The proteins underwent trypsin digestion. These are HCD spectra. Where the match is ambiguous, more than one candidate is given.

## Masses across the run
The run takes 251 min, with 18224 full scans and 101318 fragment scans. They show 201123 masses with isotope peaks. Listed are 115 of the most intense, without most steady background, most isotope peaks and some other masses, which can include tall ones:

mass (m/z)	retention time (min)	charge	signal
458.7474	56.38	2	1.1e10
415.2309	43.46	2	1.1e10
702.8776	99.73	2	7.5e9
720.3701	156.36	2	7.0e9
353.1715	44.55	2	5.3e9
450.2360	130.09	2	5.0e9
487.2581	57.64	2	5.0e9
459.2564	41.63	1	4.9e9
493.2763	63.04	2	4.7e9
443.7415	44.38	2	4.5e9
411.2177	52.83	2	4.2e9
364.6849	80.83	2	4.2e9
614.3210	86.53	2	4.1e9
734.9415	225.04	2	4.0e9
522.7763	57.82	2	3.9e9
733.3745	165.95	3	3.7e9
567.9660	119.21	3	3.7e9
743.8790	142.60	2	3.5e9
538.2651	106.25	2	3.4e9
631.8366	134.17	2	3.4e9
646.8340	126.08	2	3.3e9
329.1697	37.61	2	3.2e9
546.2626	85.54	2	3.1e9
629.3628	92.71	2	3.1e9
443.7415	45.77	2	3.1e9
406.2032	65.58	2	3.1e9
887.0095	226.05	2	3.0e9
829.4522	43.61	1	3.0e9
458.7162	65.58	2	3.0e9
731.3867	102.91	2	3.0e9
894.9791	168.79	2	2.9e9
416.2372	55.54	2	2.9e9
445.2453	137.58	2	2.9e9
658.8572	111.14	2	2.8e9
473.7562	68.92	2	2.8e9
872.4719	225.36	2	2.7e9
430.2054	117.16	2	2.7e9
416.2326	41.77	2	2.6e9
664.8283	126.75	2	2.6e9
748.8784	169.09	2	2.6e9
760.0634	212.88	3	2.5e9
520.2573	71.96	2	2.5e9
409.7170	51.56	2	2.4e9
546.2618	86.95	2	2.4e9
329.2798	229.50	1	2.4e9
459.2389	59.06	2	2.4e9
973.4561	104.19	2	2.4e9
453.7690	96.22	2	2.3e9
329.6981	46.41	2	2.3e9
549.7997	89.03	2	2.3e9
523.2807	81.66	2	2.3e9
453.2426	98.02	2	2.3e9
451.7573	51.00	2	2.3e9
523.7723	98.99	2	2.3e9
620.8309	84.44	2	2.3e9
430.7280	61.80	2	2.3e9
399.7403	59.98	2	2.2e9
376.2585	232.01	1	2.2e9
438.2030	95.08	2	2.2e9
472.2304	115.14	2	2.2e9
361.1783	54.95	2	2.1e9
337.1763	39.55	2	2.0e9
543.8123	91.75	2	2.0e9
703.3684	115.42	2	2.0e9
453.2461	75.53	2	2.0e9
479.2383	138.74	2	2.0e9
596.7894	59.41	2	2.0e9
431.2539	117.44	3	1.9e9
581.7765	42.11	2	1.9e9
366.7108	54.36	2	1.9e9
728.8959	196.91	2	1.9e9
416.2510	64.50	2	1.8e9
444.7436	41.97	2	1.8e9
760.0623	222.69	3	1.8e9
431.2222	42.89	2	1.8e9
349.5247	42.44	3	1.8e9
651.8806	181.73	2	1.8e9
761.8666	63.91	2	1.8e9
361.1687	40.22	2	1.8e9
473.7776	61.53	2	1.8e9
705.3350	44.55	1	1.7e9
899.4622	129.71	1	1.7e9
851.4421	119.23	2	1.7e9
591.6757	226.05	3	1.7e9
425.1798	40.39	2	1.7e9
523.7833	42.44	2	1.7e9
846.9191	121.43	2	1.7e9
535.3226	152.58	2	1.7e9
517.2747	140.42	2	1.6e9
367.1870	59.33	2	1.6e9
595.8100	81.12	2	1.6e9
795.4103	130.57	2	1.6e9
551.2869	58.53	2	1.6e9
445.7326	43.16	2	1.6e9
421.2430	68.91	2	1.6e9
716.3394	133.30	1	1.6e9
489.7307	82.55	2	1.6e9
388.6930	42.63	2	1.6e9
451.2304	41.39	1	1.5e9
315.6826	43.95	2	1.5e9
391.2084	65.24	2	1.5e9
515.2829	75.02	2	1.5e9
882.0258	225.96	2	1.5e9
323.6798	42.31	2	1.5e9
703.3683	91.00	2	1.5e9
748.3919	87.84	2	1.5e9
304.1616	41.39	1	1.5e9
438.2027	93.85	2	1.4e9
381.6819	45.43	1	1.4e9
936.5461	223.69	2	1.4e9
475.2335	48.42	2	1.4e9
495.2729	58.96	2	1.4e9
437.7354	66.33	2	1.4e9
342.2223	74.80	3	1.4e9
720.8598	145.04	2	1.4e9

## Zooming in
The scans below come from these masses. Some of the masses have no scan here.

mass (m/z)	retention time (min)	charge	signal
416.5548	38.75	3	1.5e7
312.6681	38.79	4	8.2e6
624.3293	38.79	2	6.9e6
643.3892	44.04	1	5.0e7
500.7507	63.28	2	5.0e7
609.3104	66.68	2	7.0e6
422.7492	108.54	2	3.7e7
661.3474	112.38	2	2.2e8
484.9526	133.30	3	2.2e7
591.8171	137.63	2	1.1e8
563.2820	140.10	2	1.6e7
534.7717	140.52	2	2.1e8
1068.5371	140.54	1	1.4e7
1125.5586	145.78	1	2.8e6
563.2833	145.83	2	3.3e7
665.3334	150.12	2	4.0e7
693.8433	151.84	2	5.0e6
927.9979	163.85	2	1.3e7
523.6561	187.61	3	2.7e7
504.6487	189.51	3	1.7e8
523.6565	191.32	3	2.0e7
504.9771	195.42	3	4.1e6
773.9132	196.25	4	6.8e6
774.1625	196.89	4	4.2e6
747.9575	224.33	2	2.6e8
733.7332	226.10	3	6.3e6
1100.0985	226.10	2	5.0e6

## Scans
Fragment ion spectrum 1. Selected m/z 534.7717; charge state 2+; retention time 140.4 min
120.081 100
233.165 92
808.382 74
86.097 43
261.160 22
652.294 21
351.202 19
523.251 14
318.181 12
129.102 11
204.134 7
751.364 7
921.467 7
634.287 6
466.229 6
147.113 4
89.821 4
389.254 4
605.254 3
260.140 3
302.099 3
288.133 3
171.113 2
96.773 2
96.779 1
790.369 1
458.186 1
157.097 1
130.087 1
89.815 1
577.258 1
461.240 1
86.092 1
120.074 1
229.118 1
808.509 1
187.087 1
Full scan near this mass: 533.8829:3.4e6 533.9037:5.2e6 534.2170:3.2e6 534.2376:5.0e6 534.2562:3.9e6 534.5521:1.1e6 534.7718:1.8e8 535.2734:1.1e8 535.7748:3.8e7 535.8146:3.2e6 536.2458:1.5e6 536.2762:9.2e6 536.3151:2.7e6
Peptide call: FLGVEGDFGK
ID confidence: 99%
Fragment matches: imm L/I at 86.10, imm F at 120.08, y1-H2O at 129.10, y1-NH3 at 130.09, y1 at 147.11, internal GV at 157.10, internal LG at 171.11, y2 at 204.13, internal VE at 229.12, a2 at 233.17, b2 at 261.16, internal EGD at 302.10, b3 at 318.18, y3 at 351.20, y9++ at 461.24, y4 at 466.23, y5 at 523.25, y6-H2O at 634.29, y6 at 652.29, y7 at 751.36, y8-H2O at 790.37, y8 at 808.38, y9 at 921.47

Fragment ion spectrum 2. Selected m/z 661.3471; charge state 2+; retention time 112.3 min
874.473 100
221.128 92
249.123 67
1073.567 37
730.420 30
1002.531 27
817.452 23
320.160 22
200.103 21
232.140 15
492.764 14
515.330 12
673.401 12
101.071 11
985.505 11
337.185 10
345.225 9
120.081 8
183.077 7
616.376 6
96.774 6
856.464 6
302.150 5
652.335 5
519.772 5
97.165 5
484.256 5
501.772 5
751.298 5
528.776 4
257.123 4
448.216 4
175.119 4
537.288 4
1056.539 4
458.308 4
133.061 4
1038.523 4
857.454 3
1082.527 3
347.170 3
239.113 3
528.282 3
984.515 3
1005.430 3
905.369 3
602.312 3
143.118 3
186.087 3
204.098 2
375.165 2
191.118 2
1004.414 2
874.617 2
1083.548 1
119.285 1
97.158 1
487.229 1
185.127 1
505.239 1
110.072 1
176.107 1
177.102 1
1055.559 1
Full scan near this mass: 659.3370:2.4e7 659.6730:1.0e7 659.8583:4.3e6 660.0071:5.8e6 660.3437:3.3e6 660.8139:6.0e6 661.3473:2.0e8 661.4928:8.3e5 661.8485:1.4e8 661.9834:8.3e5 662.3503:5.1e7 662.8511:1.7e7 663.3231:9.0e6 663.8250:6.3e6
Peptide call: not identified

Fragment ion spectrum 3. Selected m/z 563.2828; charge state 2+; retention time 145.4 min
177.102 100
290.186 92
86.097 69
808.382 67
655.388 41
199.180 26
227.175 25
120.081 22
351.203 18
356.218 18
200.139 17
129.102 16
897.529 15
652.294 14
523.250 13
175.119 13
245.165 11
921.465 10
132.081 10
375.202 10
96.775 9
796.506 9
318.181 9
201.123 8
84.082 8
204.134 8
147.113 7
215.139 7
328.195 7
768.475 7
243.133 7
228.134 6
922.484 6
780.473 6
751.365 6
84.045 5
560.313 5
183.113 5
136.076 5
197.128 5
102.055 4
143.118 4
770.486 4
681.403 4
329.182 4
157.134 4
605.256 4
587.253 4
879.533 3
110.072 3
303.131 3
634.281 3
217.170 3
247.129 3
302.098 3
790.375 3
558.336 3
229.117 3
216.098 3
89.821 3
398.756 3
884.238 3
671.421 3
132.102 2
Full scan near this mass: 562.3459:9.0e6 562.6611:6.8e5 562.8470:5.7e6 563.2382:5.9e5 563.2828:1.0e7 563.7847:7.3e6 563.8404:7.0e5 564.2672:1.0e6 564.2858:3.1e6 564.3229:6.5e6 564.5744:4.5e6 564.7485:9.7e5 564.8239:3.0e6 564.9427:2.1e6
Compared with scan 1, the neutral mass is about 57.02 Da heavier. The peaks in common include scan 1's y1, y2, y3, y5, y6, y7, y8 and y9. Moved by the same mass: scan 1's b2 to 318.18, b3 to 375.20.
Peptide call: (cam)-FLGVEGDFGK
ID confidence: 85%
Fragment matches: imm E-H2O at 84.05, imm K-NH3 at 84.08, imm L/I at 86.10, imm E at 102.06, imm F at 120.08, y1-H2O at 129.10, y1 at 147.11, a1 at 177.10, internal VE-CO at 201.12, y2 at 204.13, internal VE at 229.12, a2 at 290.19, internal EGD at 302.10, b2 at 318.18, y3 at 351.20, b3 at 375.20, y5 at 523.25, y6-H2O at 634.28, y6 at 652.29, y7 at 751.37, y8-H2O at 790.38, y8 at 808.38, y9 at 921.47

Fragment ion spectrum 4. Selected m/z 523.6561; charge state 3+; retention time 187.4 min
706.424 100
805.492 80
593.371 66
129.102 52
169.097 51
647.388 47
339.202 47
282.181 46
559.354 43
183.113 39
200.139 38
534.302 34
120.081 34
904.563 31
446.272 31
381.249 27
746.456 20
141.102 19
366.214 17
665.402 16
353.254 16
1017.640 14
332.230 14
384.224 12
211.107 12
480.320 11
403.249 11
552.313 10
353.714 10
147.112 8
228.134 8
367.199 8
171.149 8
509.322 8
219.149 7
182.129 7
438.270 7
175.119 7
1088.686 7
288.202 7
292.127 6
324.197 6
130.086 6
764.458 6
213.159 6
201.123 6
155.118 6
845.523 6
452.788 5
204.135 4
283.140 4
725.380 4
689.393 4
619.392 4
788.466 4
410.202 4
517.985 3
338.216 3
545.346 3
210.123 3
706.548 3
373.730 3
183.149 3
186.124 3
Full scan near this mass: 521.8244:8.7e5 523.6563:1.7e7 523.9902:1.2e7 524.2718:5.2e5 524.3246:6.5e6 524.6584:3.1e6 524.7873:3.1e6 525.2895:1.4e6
Peptide call: QVGVPALVVFLNK(cam)K
ID confidence: 75%
Fragment matches: imm F at 120.08, y1-H2O at 129.10, y1-NH3 at 130.09, internal PA-CO at 141.10, y1 at 147.11, internal PA at 169.10, a2 at 200.14, b2-H2O at 210.12, b2-NH3 at 211.11, internal LV at 213.16, b2 at 228.13, internal PAL at 282.18, y2 at 332.23, y5++ at 353.71, b4-H2O at 366.21, b4-NH3 at 367.20, internal VPAL at 381.25, b4 at 384.22, y6++ at 403.25, y3 at 446.27, y7++ at 452.79, internal PALVV at 480.32, y8++ at 509.32, prec-NH3+++ at 517.99, b6-H2O at 534.30, b6 at 552.31, y4 at 559.35, y10++ at 593.37, b7-H2O at 647.39, b7 at 665.40, y5-NH3 at 689.39, y5 at 706.42, b8-H2O at 746.46, b8 at 764.46, y6-NH3 at 788.47, y6 at 805.49, b9-H2O at 845.52, y7 at 904.56, y8 at 1017.64, y9 at 1088.69

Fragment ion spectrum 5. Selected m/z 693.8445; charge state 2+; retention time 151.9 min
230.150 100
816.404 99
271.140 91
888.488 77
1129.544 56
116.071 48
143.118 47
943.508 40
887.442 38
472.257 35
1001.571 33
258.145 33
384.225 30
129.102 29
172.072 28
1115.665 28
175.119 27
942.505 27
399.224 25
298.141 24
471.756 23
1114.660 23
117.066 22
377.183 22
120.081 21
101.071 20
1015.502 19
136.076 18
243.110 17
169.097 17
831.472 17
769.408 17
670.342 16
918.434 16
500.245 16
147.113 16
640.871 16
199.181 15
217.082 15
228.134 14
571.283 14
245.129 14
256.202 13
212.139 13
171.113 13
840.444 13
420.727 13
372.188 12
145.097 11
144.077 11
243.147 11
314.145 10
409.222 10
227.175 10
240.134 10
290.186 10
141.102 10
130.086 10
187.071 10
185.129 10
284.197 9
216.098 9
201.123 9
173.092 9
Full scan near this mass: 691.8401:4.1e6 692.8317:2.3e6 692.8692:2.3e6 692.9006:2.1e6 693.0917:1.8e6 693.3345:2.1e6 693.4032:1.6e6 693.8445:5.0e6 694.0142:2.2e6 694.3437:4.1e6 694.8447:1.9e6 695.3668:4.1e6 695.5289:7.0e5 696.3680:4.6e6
Peptide call: (cam)-SLNQAPFYFSR
ID confidence: 65%
Fragment matches: imm Q at 101.07, a1 at 117.07, imm F at 120.08, imm Y at 136.08, y1 at 175.12, a2 at 230.15, b2-H2O at 240.13, b2 at 258.15, internal NQA at 314.15, b3 at 372.19, y3 at 409.22, b4 at 500.25, b5 at 571.28, y6 at 816.40, y7 at 887.44, y8 at 1015.50, y9 at 1129.54

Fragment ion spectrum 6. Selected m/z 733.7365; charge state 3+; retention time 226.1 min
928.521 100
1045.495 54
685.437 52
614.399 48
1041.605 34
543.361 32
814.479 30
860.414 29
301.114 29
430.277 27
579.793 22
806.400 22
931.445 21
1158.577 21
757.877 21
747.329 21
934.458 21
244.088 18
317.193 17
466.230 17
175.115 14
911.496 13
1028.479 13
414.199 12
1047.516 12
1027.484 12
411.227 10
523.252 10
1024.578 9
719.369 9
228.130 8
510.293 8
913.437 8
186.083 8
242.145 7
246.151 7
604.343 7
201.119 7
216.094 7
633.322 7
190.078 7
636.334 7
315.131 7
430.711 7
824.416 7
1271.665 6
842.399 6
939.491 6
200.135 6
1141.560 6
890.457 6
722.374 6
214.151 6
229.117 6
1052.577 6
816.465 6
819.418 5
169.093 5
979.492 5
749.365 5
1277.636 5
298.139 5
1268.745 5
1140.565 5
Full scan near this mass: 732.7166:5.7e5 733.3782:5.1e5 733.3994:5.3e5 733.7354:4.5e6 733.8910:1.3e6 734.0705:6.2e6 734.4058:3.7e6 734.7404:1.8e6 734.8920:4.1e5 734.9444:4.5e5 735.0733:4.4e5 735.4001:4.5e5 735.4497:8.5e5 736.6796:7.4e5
Peptide call: TPGFTGADLANLLNEAAILAAR
ID confidence: 90%
Fragment matches: internal DL at 229.12, internal NEA at 315.13, y3 at 317.19, internal DLAN at 414.20, y4 at 430.28, y5 at 543.36, y6 at 614.40, y7 at 685.44, b8 at 747.33, y8 at 814.48, b9-H2O at 842.40, b9 at 860.41, y9-NH3 at 911.50, b10-H2O at 913.44, y9 at 928.52, b10 at 931.45, y10-NH3 at 1024.58, b11-H2O at 1027.48, b11-H2O isotope at 1028.48, y10 at 1041.61, b11 at 1045.50, b12-H2O at 1140.57, b12-NH3 at 1141.56, b12 at 1158.58, b13 at 1271.67

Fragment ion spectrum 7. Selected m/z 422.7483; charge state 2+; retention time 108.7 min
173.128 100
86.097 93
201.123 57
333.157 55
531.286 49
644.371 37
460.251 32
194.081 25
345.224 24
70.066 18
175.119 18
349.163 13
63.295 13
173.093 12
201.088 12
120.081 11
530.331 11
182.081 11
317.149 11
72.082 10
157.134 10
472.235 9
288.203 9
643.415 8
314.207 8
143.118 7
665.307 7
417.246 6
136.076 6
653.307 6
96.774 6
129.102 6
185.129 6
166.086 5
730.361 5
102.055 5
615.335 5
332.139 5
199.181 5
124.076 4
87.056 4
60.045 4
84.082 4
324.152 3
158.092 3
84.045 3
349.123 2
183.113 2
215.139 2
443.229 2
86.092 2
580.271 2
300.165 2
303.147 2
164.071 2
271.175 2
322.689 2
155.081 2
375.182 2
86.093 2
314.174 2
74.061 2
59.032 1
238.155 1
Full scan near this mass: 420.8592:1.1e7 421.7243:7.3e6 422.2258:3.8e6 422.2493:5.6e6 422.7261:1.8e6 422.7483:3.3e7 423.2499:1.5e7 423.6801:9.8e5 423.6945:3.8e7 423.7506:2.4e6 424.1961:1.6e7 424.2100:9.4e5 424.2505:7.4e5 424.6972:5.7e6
Peptide call: AEIIELR as its M+1 isotope
ID confidence: 70%
Fragment matches: imm E-H2O at 84.05, imm L/I at 86.10, imm E at 102.06, y1-NH3 at 158.09, a2 at 173.09, y1 at 175.12, b2 at 201.09, y2-NH3 at 271.18, y2 at 288.20, b3 at 314.17, y3 at 417.25, y4 at 530.33, y5 at 643.42

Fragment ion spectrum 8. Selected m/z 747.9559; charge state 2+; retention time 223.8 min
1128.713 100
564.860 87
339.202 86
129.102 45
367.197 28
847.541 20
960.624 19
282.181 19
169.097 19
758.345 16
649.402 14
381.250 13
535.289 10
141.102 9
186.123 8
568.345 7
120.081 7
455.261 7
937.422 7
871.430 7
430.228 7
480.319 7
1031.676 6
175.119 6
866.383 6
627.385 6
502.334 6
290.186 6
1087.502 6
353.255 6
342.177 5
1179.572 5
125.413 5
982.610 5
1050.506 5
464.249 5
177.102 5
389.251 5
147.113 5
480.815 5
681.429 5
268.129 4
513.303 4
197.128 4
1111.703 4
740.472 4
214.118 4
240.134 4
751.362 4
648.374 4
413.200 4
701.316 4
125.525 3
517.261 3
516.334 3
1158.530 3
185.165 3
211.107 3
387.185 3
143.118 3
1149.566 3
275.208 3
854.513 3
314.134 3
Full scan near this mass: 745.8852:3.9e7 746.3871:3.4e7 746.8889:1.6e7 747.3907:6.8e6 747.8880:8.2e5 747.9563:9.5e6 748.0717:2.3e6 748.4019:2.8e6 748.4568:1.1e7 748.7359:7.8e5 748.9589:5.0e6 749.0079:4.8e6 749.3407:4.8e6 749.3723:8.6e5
Peptide call: (pyro)-QVGVPALVVFLNKK
ID confidence: 99%
Fragment matches: imm F at 120.08, y1-H2O at 129.10, internal PA-CO at 141.10, y1 at 147.11, internal PA at 169.10, internal VP at 197.13, b2 at 211.11, a3 at 240.13, b3 at 268.13, y2 at 275.21, internal PAL at 282.18, a4 at 339.20, b4 at 367.20, internal VPAL at 381.25, y3 at 389.25, b5 at 464.25, internal PALVV at 480.32, y8++ at 480.82, y4 at 502.33, y9++ at 516.33, b6 at 535.29, y10++ at 564.86, internal PALVVF at 627.39, b7 at 648.37, y5 at 649.40, y7 at 847.54, y8 at 960.62, y10 at 1128.71

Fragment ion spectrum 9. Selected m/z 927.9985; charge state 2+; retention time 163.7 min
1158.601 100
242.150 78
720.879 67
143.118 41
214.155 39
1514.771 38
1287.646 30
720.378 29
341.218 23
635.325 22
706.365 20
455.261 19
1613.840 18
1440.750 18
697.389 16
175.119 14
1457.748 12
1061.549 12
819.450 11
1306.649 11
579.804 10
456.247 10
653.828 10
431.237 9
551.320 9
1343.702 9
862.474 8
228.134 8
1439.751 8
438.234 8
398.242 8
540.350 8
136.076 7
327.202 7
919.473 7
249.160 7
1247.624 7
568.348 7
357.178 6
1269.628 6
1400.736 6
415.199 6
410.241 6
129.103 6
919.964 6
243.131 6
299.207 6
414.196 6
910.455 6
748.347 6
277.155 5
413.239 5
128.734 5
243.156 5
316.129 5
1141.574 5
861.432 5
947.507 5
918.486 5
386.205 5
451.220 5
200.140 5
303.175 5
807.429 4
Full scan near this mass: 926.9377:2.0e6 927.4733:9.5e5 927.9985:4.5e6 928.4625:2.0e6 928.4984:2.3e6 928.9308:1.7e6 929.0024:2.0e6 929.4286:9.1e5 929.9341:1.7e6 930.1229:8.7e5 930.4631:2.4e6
Peptide call: (cam)-LAVGGLEPNQLAGFQQR
ID confidence: 55%
Fragment matches: a1 at 143.12, y1 at 175.12, a2 at 214.16, internal AVG at 228.13, b2 at 242.15, y2 at 303.18, internal VGGL at 327.20, b3 at 341.22, internal GGLE at 357.18, b4 at 398.24, y3 at 431.24, b5 at 455.26, a6 at 540.35, b6 at 568.35, y10++ at 579.80, y5 at 635.33, b7 at 697.39, y6 at 706.37, y13-H2O++ at 720.38, y15++ at 807.43, y7 at 819.45, prec-NH3++ at 919.47, y8 at 947.51, y9 at 1061.55, y10-NH3 at 1141.57, y10 at 1158.60, y11-H2O at 1269.63, y11 at 1287.65, y12 at 1400.74, y13-H2O at 1439.75, y13 at 1457.75, y14 at 1514.77, y15 at 1613.84

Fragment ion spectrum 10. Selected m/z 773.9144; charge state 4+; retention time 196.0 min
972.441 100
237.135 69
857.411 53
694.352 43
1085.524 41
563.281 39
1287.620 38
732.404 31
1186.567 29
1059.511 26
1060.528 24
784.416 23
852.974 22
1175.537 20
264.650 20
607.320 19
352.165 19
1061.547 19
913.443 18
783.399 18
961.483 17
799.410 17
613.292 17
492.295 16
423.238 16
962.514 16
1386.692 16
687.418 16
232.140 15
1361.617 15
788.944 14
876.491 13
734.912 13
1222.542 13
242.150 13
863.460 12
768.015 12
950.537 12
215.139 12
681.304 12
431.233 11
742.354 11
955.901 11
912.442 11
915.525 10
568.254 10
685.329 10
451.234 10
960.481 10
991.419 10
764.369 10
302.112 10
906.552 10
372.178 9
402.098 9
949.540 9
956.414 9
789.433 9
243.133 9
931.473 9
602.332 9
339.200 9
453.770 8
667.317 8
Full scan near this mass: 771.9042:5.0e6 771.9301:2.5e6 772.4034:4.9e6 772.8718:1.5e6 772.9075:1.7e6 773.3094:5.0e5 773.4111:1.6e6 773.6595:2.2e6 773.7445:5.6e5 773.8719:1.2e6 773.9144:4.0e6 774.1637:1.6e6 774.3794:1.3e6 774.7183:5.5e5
Peptide call: HVPPPVGDPTKPLQLQVTTLDYSDFLGR as its M+2 isotope
ID confidence: 99%
Fragment matches: internal TL at 215.14, y2 at 232.14, b2 at 237.14, internal LQ at 242.15, b5++ at 264.65, internal PLQ at 339.20, y4 at 492.30, internal PPPVGD at 563.28, y5 at 607.32, y12-NH3++ at 685.33, y6 at 694.35, b14++ at 732.40, b15++ at 788.94, b8 at 799.41, b16++ at 852.97, y7 at 857.41, y8 at 972.44, y9 at 1085.52, y10 at 1186.57, y11 at 1287.62, y12 at 1386.69

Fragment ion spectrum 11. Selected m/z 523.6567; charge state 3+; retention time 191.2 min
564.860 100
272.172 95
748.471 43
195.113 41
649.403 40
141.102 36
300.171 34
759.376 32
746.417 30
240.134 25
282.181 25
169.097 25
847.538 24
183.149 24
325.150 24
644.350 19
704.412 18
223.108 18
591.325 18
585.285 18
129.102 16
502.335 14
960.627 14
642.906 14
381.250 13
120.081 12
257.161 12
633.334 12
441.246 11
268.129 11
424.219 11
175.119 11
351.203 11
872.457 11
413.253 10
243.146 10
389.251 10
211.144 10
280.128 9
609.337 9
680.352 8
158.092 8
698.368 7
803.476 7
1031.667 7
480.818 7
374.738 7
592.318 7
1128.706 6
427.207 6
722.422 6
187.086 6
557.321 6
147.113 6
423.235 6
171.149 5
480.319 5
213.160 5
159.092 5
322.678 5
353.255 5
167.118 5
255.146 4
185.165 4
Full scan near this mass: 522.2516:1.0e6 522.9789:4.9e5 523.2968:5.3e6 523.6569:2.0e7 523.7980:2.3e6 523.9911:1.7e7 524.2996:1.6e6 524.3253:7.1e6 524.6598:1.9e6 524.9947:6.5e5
Peptide call: unidentified

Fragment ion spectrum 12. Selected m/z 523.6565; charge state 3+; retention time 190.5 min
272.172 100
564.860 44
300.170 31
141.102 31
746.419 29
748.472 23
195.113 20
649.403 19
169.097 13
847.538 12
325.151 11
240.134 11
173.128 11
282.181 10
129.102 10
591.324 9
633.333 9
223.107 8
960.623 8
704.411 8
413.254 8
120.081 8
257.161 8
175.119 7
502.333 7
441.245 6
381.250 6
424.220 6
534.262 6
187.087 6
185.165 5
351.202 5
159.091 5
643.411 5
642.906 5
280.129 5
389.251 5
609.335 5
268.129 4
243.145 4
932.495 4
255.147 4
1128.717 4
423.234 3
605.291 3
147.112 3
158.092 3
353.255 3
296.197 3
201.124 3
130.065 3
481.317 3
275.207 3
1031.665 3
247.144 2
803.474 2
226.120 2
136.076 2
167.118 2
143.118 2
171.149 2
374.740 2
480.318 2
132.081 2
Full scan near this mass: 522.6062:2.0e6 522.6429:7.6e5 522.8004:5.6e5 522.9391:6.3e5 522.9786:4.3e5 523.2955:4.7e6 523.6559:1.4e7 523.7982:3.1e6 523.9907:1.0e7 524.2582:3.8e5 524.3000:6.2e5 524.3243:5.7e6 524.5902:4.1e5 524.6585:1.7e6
Peptide call: (cam)-QVGVPALVVFLNKK
ID confidence: 40%
Fragment matches: imm F at 120.08, y1-H2O at 129.10, y1 at 147.11, a1 at 158.09, a2 at 257.16, b2-NH3 at 268.13, y2 at 275.21, internal PAL at 282.18, b3-NH3 at 325.15, y6++ at 374.74, internal VPAL at 381.25, y3 at 389.25, b4-H2O at 423.23, b4-NH3 at 424.22, b4 at 441.25, internal PALVV at 480.32, y4 at 502.33, y10++ at 564.86, b6-H2O at 591.32, b6 at 609.34, y12++ at 642.91, y12++ isotope at 643.41, y5 at 649.40, b7-H2O at 704.41, y6 at 748.47, b8-H2O at 803.47, y7 at 847.54, y8 at 960.62, y9 at 1031.67, y10 at 1128.72

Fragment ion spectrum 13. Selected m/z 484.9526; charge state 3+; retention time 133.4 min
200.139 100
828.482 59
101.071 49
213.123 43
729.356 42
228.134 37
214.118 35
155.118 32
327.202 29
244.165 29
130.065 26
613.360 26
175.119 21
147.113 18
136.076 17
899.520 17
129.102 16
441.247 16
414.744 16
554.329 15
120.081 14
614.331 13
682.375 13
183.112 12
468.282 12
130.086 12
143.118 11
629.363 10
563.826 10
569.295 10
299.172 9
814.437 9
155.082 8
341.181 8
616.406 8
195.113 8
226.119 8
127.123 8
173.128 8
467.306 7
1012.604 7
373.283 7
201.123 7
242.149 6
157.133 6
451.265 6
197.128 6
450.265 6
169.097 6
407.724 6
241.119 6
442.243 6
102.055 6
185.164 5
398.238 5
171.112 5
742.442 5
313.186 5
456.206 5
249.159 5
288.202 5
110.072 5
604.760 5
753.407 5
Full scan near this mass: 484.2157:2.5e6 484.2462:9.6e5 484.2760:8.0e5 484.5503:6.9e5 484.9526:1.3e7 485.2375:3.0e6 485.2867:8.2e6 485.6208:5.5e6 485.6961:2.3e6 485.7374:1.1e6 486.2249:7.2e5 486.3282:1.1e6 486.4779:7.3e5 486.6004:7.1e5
Peptide call: (cam)-AVVNLAPDKDLLK
ID confidence: 70%
Fragment matches: a1 at 101.07, y1-H2O at 129.10, y1-NH3 at 130.09, y1 at 147.11, internal AP at 169.10, a2 at 200.14, internal VN at 214.12, b2 at 228.13, internal NLA at 299.17, internal VVN at 313.19, b3 at 327.20, internal PDK at 341.18, y3 at 373.28, internal VNLA at 398.24, y7++ at 414.74, b4 at 441.25, y8++ at 450.27, internal PDKD at 456.21, b5 at 554.33, y10++ at 563.83, internal PDKDL at 569.30, y11++ at 613.36, y5 at 616.41, internal PDKDLL at 682.38, y7 at 828.48, y8 at 899.52, y9 at 1012.60

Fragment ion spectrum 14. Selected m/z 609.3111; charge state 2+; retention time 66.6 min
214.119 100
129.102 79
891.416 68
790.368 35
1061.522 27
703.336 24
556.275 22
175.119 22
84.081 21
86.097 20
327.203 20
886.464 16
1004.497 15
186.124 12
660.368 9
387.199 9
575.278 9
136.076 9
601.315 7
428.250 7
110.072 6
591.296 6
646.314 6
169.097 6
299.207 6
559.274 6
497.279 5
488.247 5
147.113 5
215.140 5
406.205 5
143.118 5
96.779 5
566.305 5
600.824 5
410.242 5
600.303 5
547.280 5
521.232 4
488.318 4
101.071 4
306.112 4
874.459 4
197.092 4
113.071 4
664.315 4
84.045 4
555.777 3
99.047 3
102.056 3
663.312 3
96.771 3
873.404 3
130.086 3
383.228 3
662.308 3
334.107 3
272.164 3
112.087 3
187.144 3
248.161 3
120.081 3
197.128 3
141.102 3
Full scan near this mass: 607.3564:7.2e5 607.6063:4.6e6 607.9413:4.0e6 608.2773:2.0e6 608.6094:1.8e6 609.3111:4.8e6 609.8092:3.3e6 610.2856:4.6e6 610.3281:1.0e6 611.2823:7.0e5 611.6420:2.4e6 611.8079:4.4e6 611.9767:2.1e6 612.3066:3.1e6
Peptide call: (cam)-VGITSGASTPDR
ID confidence: 85%
Fragment matches: imm L/I at 86.10, imm R-NH3 at 112.09, a1 at 129.10, y1 at 175.12, a2 at 186.12, internal IT-CO at 187.14, internal IT-H2O at 197.13, b2 at 214.12, internal IT at 215.14, a3 at 299.21, b3 at 327.20, y3 at 387.20, b4-H2O at 410.24, b4 at 428.25, y4 at 488.25, y5 at 575.28, prec-H2O++ at 600.30, y6 at 646.31, y7 at 703.34, y8 at 790.37, y9-H2O at 873.40, y9 at 891.42, y10 at 1004.50, y11 at 1061.52

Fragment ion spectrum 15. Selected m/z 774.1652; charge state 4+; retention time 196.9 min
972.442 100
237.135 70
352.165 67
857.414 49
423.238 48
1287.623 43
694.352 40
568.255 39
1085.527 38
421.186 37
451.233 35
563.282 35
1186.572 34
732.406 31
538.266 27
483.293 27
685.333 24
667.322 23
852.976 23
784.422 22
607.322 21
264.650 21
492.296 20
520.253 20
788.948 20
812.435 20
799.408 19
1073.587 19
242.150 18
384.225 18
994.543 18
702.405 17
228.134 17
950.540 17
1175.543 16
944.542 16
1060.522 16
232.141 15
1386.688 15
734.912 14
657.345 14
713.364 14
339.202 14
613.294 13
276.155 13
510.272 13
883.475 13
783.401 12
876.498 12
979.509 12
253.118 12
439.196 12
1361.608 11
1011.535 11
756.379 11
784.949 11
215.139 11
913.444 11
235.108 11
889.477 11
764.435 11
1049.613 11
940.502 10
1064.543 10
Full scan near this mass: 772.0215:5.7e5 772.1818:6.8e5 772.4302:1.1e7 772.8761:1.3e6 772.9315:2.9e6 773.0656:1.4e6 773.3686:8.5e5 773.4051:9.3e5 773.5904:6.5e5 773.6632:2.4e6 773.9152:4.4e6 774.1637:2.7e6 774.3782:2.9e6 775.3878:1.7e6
Peptide call: HVPPPVGDPTKPLQLQVTTLDYSDFLGR as its M+3 isotope
ID confidence: 99%
Fragment matches: internal TL at 215.14, internal QV at 228.13, y2 at 232.14, b2 at 237.14, internal LQ at 242.15, b5++ at 264.65, internal PLQ at 339.20, internal LQLQ at 483.29, y4 at 492.30, internal PPPVGD at 563.28, y5 at 607.32, y12-NH3++ at 685.33, y6 at 694.35, b14++ at 732.41, b15++ at 788.95, b8 at 799.41, b16++ at 852.98, y7 at 857.41, y8 at 972.44, b10-H2O at 979.51, b19-H2O++ at 994.54, y9 at 1085.53, y10 at 1186.57, y11 at 1287.62, y12 at 1386.69

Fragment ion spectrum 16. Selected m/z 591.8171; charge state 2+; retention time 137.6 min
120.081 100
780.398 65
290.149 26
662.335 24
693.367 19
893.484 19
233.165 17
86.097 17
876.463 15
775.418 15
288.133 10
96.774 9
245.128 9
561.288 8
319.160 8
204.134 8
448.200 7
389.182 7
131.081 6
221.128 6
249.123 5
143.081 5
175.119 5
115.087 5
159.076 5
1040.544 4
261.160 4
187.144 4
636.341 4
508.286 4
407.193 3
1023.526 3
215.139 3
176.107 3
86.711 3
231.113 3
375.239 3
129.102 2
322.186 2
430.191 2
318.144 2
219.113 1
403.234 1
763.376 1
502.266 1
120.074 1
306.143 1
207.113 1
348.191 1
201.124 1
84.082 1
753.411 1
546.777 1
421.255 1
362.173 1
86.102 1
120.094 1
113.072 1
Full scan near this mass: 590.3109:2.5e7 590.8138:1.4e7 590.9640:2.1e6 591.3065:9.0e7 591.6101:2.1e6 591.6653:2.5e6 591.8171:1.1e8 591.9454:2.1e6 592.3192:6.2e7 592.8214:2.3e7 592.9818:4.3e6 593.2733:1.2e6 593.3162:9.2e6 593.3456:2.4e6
Peptide call: AAFISGQSVFR
ID confidence: 99%
Fragment matches: imm L/I at 86.10, a2 at 115.09, imm F at 120.08, b2 at 143.08, y1 at 175.12, internal IS at 201.12, internal AF at 219.11, internal FI-CO at 233.17, internal FI at 261.16, b3 at 290.15, y2 at 322.19, internal FIS at 348.19, a4 at 375.24, b4 at 403.23, y3 at 421.26, y4 at 508.29, y5 at 636.34, y6 at 693.37, y7-NH3 at 763.38, y7 at 780.40, y8-NH3 at 876.46, y8 at 893.48, y9-NH3 at 1023.53, y9 at 1040.54

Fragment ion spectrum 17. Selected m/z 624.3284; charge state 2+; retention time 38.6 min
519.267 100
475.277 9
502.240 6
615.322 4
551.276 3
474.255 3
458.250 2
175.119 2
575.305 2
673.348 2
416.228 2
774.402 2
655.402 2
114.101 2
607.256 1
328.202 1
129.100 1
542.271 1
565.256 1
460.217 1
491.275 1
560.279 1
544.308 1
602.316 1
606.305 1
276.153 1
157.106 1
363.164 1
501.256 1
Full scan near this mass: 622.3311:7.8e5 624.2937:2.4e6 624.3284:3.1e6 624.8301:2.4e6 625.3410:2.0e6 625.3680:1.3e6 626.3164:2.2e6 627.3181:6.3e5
Peptide call: LRHHETPTEK
ID confidence: 90%
Fragment matches: y2 at 276.15, y4 at 474.26, b9-H2O++ at 542.27, b4 at 544.31, b9++ at 551.28, y5 at 575.31, prec-H2O++ at 615.32, b5 at 673.35, b6 at 774.40

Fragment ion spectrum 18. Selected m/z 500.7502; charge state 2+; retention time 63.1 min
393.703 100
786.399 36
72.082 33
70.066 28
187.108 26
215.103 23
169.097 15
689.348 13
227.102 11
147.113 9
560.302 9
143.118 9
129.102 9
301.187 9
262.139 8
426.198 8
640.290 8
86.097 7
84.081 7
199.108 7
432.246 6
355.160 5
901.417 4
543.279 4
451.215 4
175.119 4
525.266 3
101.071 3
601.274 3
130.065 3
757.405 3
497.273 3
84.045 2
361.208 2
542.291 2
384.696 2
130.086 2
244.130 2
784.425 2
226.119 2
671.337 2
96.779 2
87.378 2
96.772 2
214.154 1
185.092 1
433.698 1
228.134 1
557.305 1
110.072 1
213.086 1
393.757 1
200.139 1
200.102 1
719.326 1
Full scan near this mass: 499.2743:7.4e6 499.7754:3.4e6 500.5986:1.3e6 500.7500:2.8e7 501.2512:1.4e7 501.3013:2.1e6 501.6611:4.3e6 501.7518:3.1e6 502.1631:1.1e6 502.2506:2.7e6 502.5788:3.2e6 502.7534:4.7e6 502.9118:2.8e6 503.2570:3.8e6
Peptide call: VDPEQAVDK
ID confidence: 99%
Fragment matches: imm P at 70.07, imm V at 72.08, imm E-H2O at 84.05, imm K-NH3 at 84.08, imm Q at 101.07, y1-H2O at 129.10, y1-NH3 at 130.09, y1 at 147.11, internal DP-CO at 185.09, a2 at 187.11, internal PE-CO at 199.11, internal QA at 200.10, internal DP at 213.09, b2 at 215.10, internal PE at 227.10, y2-H2O at 244.13, y2 at 262.14, internal PEQ at 355.16, y3 at 361.21, y7-H2O++ at 384.70, y7++ at 393.70, internal PEQA at 426.20, y4 at 432.25, y8++ at 451.22, internal PEQAV at 525.27, y5-H2O at 542.29, y5-NH3 at 543.28, y5 at 560.30, b6 at 640.29, y6-H2O at 671.34, y6 at 689.35, y7 at 786.40, y8 at 901.42

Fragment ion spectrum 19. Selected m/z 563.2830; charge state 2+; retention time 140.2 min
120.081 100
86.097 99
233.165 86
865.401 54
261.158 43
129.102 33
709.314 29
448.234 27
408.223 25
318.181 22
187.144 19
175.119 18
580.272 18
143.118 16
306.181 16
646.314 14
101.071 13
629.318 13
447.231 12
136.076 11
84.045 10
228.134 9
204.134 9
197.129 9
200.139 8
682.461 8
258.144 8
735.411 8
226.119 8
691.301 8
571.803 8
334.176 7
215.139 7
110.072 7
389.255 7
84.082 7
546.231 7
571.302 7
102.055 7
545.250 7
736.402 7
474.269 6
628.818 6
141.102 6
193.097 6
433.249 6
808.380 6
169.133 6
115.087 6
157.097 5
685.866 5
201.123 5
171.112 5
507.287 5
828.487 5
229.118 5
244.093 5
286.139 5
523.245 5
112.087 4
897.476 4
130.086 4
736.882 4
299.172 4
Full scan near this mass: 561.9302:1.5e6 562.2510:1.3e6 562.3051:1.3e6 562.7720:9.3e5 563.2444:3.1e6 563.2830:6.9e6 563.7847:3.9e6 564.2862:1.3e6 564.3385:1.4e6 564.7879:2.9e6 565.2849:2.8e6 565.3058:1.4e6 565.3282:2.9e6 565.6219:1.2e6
Peptide call: FLGVEGD(cam)FGK
ID confidence: 40%
Fragment matches: imm E-H2O at 84.05, imm K-NH3 at 84.08, imm L/I at 86.10, imm E at 102.06, imm F at 120.08, y1-H2O at 129.10, y1-NH3 at 130.09, internal LG-CO at 143.12, internal GV at 157.10, internal LG at 171.11, internal VE-CO at 201.12, y2 at 204.13, internal VE at 229.12, a2 at 233.17, b2 at 261.16, internal GVE at 286.14, b3 at 318.18, y3-NH3 at 334.18, y4 at 523.25, y5 at 580.27, y6-H2O at 691.30, y6 at 709.31, y7 at 808.38, y8 at 865.40

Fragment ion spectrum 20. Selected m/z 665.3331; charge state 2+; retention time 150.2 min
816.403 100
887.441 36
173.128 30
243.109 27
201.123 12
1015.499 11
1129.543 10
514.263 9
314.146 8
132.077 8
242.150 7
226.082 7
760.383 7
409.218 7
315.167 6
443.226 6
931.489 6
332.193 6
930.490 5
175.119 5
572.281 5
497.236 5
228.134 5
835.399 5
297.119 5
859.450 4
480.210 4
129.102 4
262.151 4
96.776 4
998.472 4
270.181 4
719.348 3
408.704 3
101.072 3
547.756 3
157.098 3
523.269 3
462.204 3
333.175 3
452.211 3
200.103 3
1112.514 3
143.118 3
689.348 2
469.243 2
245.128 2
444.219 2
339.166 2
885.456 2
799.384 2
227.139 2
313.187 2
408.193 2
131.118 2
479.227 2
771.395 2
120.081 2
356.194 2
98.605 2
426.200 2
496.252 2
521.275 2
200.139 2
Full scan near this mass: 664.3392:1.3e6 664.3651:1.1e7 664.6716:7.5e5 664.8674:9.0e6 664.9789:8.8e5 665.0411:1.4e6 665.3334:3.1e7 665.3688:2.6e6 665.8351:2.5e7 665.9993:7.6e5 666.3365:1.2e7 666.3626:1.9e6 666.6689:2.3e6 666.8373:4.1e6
Peptide call: SLNQAPFYFSR
ID confidence: 99%
Fragment matches: imm Q at 101.07, imm F at 120.08, a2 at 173.13, y1 at 175.12, internal QA at 200.10, internal LN-CO at 200.14, b2 at 201.12, internal LN at 228.13, internal NQ at 243.11, y2-NH3 at 245.13, y2 at 262.15, internal NQA at 314.15, b3 at 315.17, internal LNQ at 356.19, internal PFY at 408.19, y6++ at 408.70, y3 at 409.22, b4-NH3 at 426.20, b4 at 443.23, y7++ at 444.22, internal APFY at 479.23, b5-H2O at 496.25, b5-NH3 at 497.24, b5 at 514.26, y4 at 572.28, y5 at 719.35, y6-NH3 at 799.38, y6 at 816.40, y7 at 887.44, y8-NH3 at 998.47, y8 at 1015.50, y9-NH3 at 1112.51, y9 at 1129.54

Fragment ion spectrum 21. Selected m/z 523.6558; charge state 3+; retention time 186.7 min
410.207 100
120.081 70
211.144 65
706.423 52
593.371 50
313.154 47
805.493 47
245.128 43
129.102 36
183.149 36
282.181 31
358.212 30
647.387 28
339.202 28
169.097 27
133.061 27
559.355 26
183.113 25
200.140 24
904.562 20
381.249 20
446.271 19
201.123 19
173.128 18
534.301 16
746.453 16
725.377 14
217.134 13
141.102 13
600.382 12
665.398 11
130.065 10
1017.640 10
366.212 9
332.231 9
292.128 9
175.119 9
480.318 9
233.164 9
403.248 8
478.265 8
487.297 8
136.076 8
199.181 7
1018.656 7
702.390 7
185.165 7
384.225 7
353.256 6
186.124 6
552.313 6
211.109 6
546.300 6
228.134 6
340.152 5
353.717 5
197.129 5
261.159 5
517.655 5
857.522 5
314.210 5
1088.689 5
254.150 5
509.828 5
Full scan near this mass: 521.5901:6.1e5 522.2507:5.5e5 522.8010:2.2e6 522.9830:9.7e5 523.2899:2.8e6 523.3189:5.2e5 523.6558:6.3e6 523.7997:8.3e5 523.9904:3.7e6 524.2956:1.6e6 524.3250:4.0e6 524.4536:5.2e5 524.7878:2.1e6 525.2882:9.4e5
Peptide call: QVGVPALVVFLNK(cam)K
ID confidence: 70%
Fragment matches: imm F at 120.08, y1-H2O at 129.10, a2 at 200.14, b2-NH3 at 211.11, b2 at 228.13, internal GVP at 254.15, internal PAL at 282.18, y2 at 332.23, y5++ at 353.72, b4-H2O at 366.21, internal VPAL at 381.25, b4 at 384.23, y6++ at 403.25, y3 at 446.27, internal PALVV at 480.32, prec-H2O+++ at 517.66, b6-H2O at 534.30, b6 at 552.31, y4 at 559.36, y10++ at 593.37, b7-H2O at 647.39, b7 at 665.40, y5 at 706.42, b8-H2O at 746.45, y6 at 805.49, y7 at 904.56, y8 at 1017.64, y9 at 1088.69

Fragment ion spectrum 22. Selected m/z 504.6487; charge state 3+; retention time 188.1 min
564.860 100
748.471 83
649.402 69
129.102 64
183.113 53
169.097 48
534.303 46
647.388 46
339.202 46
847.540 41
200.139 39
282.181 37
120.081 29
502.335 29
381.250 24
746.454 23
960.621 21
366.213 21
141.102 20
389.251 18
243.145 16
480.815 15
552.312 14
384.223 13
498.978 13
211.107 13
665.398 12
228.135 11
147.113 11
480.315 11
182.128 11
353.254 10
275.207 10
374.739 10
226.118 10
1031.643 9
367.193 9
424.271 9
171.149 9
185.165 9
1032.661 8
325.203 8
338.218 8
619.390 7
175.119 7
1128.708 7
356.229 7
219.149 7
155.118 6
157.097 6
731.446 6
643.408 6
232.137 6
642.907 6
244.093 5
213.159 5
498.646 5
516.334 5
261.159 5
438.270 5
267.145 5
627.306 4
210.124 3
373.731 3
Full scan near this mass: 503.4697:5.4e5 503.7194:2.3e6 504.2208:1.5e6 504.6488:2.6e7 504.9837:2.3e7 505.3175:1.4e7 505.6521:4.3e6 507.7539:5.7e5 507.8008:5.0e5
Compared with scan 8, the neutral mass is about 17.03 Da heavier. Recurring here: scan 8's y4, y5, y7, y8, y8++, y9++, y10 and y10++. Shifted by that mass: scan 8's b2 to 228.14, b4 to 384.22, b6 to 552.31, b7 to 665.40.
Peptide call: QVGVPALVVFLNKK
ID confidence: 99%
Fragment matches: imm F at 120.08, y1-H2O at 129.10, internal PA-CO at 141.10, y1 at 147.11, internal VG at 157.10, internal PA at 169.10, internal LV-CO at 185.17, a2 at 200.14, b2-H2O at 210.12, b2-NH3 at 211.11, internal LV at 213.16, b2 at 228.14, internal NK at 243.15, internal FL at 261.16, b3-H2O at 267.15, y2 at 275.21, internal PAL at 282.18, y5++ at 325.20, a4 at 356.23, b4-H2O at 366.21, b4-NH3 at 367.19, y6++ at 374.74, internal VPAL at 381.25, b4 at 384.22, y3 at 389.25, y7++ at 424.27, internal PALVV at 480.32, y8++ at 480.82, prec-H2O+++ at 498.65, prec-NH3+++ at 498.98, y4 at 502.34, y9++ at 516.33, b6-H2O at 534.30, b6 at 552.31, y10++ at 564.86, y12++ at 642.91, y12++ isotope at 643.41, b7-H2O at 647.39, y5 at 649.40, b7 at 665.40, y6-NH3 at 731.45, b8-H2O at 746.45, y6 at 748.47, y7 at 847.54, y8 at 960.62, y10 at 1128.71

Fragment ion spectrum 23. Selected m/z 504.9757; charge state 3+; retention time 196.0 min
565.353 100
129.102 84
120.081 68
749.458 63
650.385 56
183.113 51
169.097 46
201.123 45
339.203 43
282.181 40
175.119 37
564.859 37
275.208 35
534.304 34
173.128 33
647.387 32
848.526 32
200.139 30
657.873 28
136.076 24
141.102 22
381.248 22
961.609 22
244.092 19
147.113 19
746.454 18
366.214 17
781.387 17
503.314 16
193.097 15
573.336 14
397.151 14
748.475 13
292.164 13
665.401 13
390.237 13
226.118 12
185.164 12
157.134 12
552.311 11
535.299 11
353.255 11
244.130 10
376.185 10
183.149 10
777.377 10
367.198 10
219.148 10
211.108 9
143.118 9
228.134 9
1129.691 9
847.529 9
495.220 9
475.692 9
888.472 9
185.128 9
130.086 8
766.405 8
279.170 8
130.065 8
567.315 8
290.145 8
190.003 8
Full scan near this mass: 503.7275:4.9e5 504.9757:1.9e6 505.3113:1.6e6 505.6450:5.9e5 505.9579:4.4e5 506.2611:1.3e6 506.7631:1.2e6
Against scan 22, the neutral mass is about 0.98 Da heavier. Shared peaks include scan 22's b2, b6, b7, y1 and y2. Shifted by that mass: that scan's y3 to 390.24, y4 to 503.31, y5 to 650.39, y6 to 749.46, y7 to 848.53.
Peptide call: QVGVPALVVFLN(deam)KK
ID confidence: 99%
Fragment matches: imm F at 120.08, y1-H2O at 129.10, y1-NH3 at 130.09, internal PA-CO at 141.10, y1 at 147.11, internal AL-CO at 157.13, internal PA at 169.10, internal AL at 185.13, a2 at 200.14, b2-NH3 at 211.11, b2 at 228.13, internal N(deam)K at 244.13, y2 at 275.21, internal PAL at 282.18, b4-H2O at 366.21, b4-NH3 at 367.20, internal FLN(deam) at 376.19, internal VPAL at 381.25, y3 at 390.24, y4 at 503.31, b6-H2O at 534.30, b6 at 552.31, y10++ at 565.35, b7-H2O at 647.39, y5 at 650.39, b7 at 665.40, b8-H2O at 746.45, y6 at 749.46, y7 at 848.53, y8 at 961.61, y10 at 1129.69

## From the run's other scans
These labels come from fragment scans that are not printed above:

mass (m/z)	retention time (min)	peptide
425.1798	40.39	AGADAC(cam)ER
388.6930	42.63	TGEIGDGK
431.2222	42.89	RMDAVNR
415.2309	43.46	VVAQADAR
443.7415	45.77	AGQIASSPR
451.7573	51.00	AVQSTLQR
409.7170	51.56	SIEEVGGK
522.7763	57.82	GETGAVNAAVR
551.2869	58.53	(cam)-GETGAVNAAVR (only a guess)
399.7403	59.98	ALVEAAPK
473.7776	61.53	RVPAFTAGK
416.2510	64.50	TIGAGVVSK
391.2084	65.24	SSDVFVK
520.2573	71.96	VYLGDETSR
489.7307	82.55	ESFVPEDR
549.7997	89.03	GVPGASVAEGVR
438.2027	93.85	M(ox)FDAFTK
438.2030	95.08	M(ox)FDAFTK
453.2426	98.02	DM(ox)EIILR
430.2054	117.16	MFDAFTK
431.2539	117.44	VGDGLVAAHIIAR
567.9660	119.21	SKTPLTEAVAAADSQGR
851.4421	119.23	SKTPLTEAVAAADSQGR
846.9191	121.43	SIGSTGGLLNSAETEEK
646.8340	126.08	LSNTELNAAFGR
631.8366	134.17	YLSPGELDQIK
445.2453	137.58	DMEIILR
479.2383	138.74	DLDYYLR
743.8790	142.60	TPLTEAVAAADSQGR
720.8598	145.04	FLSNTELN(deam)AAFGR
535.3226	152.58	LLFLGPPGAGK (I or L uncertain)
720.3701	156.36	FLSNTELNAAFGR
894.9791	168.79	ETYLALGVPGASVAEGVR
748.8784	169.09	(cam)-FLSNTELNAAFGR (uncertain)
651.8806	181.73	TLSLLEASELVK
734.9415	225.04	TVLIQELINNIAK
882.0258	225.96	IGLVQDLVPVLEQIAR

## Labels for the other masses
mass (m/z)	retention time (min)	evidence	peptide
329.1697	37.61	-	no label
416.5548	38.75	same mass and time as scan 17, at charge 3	LRHHETPTEK
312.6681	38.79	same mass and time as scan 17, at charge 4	LRHHETPTEK
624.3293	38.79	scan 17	LRHHETPTEK
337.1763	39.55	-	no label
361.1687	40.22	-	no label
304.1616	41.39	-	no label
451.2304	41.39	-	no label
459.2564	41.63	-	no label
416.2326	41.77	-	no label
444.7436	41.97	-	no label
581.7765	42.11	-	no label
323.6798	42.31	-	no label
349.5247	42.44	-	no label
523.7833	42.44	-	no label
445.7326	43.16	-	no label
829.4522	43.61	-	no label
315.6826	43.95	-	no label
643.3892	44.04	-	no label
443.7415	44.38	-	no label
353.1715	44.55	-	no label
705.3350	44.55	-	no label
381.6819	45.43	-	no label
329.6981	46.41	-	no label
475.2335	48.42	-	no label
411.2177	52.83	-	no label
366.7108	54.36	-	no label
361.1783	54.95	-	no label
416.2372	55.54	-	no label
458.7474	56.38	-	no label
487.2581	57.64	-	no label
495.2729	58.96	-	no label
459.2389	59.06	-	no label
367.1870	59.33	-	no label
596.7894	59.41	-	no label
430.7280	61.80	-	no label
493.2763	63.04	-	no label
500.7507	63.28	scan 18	VDPEQAVDK
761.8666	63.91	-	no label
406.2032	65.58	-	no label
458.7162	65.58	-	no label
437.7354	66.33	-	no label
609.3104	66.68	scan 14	(cam)-VGITSGASTPDR
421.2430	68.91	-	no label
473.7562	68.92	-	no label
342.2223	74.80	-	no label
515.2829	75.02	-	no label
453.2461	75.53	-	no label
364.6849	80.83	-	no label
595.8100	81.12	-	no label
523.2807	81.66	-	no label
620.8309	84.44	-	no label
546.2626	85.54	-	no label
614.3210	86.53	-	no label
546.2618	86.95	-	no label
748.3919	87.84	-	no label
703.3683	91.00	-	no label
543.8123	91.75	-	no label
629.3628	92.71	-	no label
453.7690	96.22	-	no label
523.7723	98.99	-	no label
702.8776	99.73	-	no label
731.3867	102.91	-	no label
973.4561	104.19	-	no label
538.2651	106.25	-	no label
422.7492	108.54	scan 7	AEIIELR as its M+1 isotope (uncertain)
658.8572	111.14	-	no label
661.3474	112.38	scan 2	no label
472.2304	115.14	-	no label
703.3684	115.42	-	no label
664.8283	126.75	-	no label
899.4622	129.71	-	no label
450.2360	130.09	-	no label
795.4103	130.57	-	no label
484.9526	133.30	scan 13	(cam)-AVVNLAPDKDLLK (uncertain)
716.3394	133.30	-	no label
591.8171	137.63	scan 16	AAFISGQSVFR
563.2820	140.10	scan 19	FLGVEGD(cam)FGK (only a guess)
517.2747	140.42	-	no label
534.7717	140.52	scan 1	FLGVEGDFGK
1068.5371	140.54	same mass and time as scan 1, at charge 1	FLGVEGDFGK
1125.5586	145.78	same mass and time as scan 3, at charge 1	(cam)-FLGVEGDFGK
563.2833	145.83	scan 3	(cam)-FLGVEGDFGK
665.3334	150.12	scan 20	SLNQAPFYFSR
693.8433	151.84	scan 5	(cam)-SLNQAPFYFSR (uncertain)
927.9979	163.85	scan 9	(cam)-LAVGGLEPNQLAGFQQR (uncertain)
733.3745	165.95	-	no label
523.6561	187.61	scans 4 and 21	QVGVPALVVFLNK(cam)K (uncertain)
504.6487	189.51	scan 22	QVGVPALVVFLNKK
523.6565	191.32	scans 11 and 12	(cam)-QVGVPALVVFLNKK (only a guess)
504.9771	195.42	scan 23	QVGVPALVVFLN(deam)KK
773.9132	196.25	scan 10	HVPPPVGDPTKPLQLQVTTLDYSDFLGR as its M+2 isotope
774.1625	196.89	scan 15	HVPPPVGDPTKPLQLQVTTLDYSDFLGR as its M+3 isotope
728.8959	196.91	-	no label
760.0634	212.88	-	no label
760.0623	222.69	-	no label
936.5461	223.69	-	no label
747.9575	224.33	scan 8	(pyro)-QVGVPALVVFLNKK
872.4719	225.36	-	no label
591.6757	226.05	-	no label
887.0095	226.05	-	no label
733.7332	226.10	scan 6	TPGFTGADLANLLNEAAILAAR
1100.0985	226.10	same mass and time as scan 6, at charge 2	TPGFTGADLANLLNEAAILAAR
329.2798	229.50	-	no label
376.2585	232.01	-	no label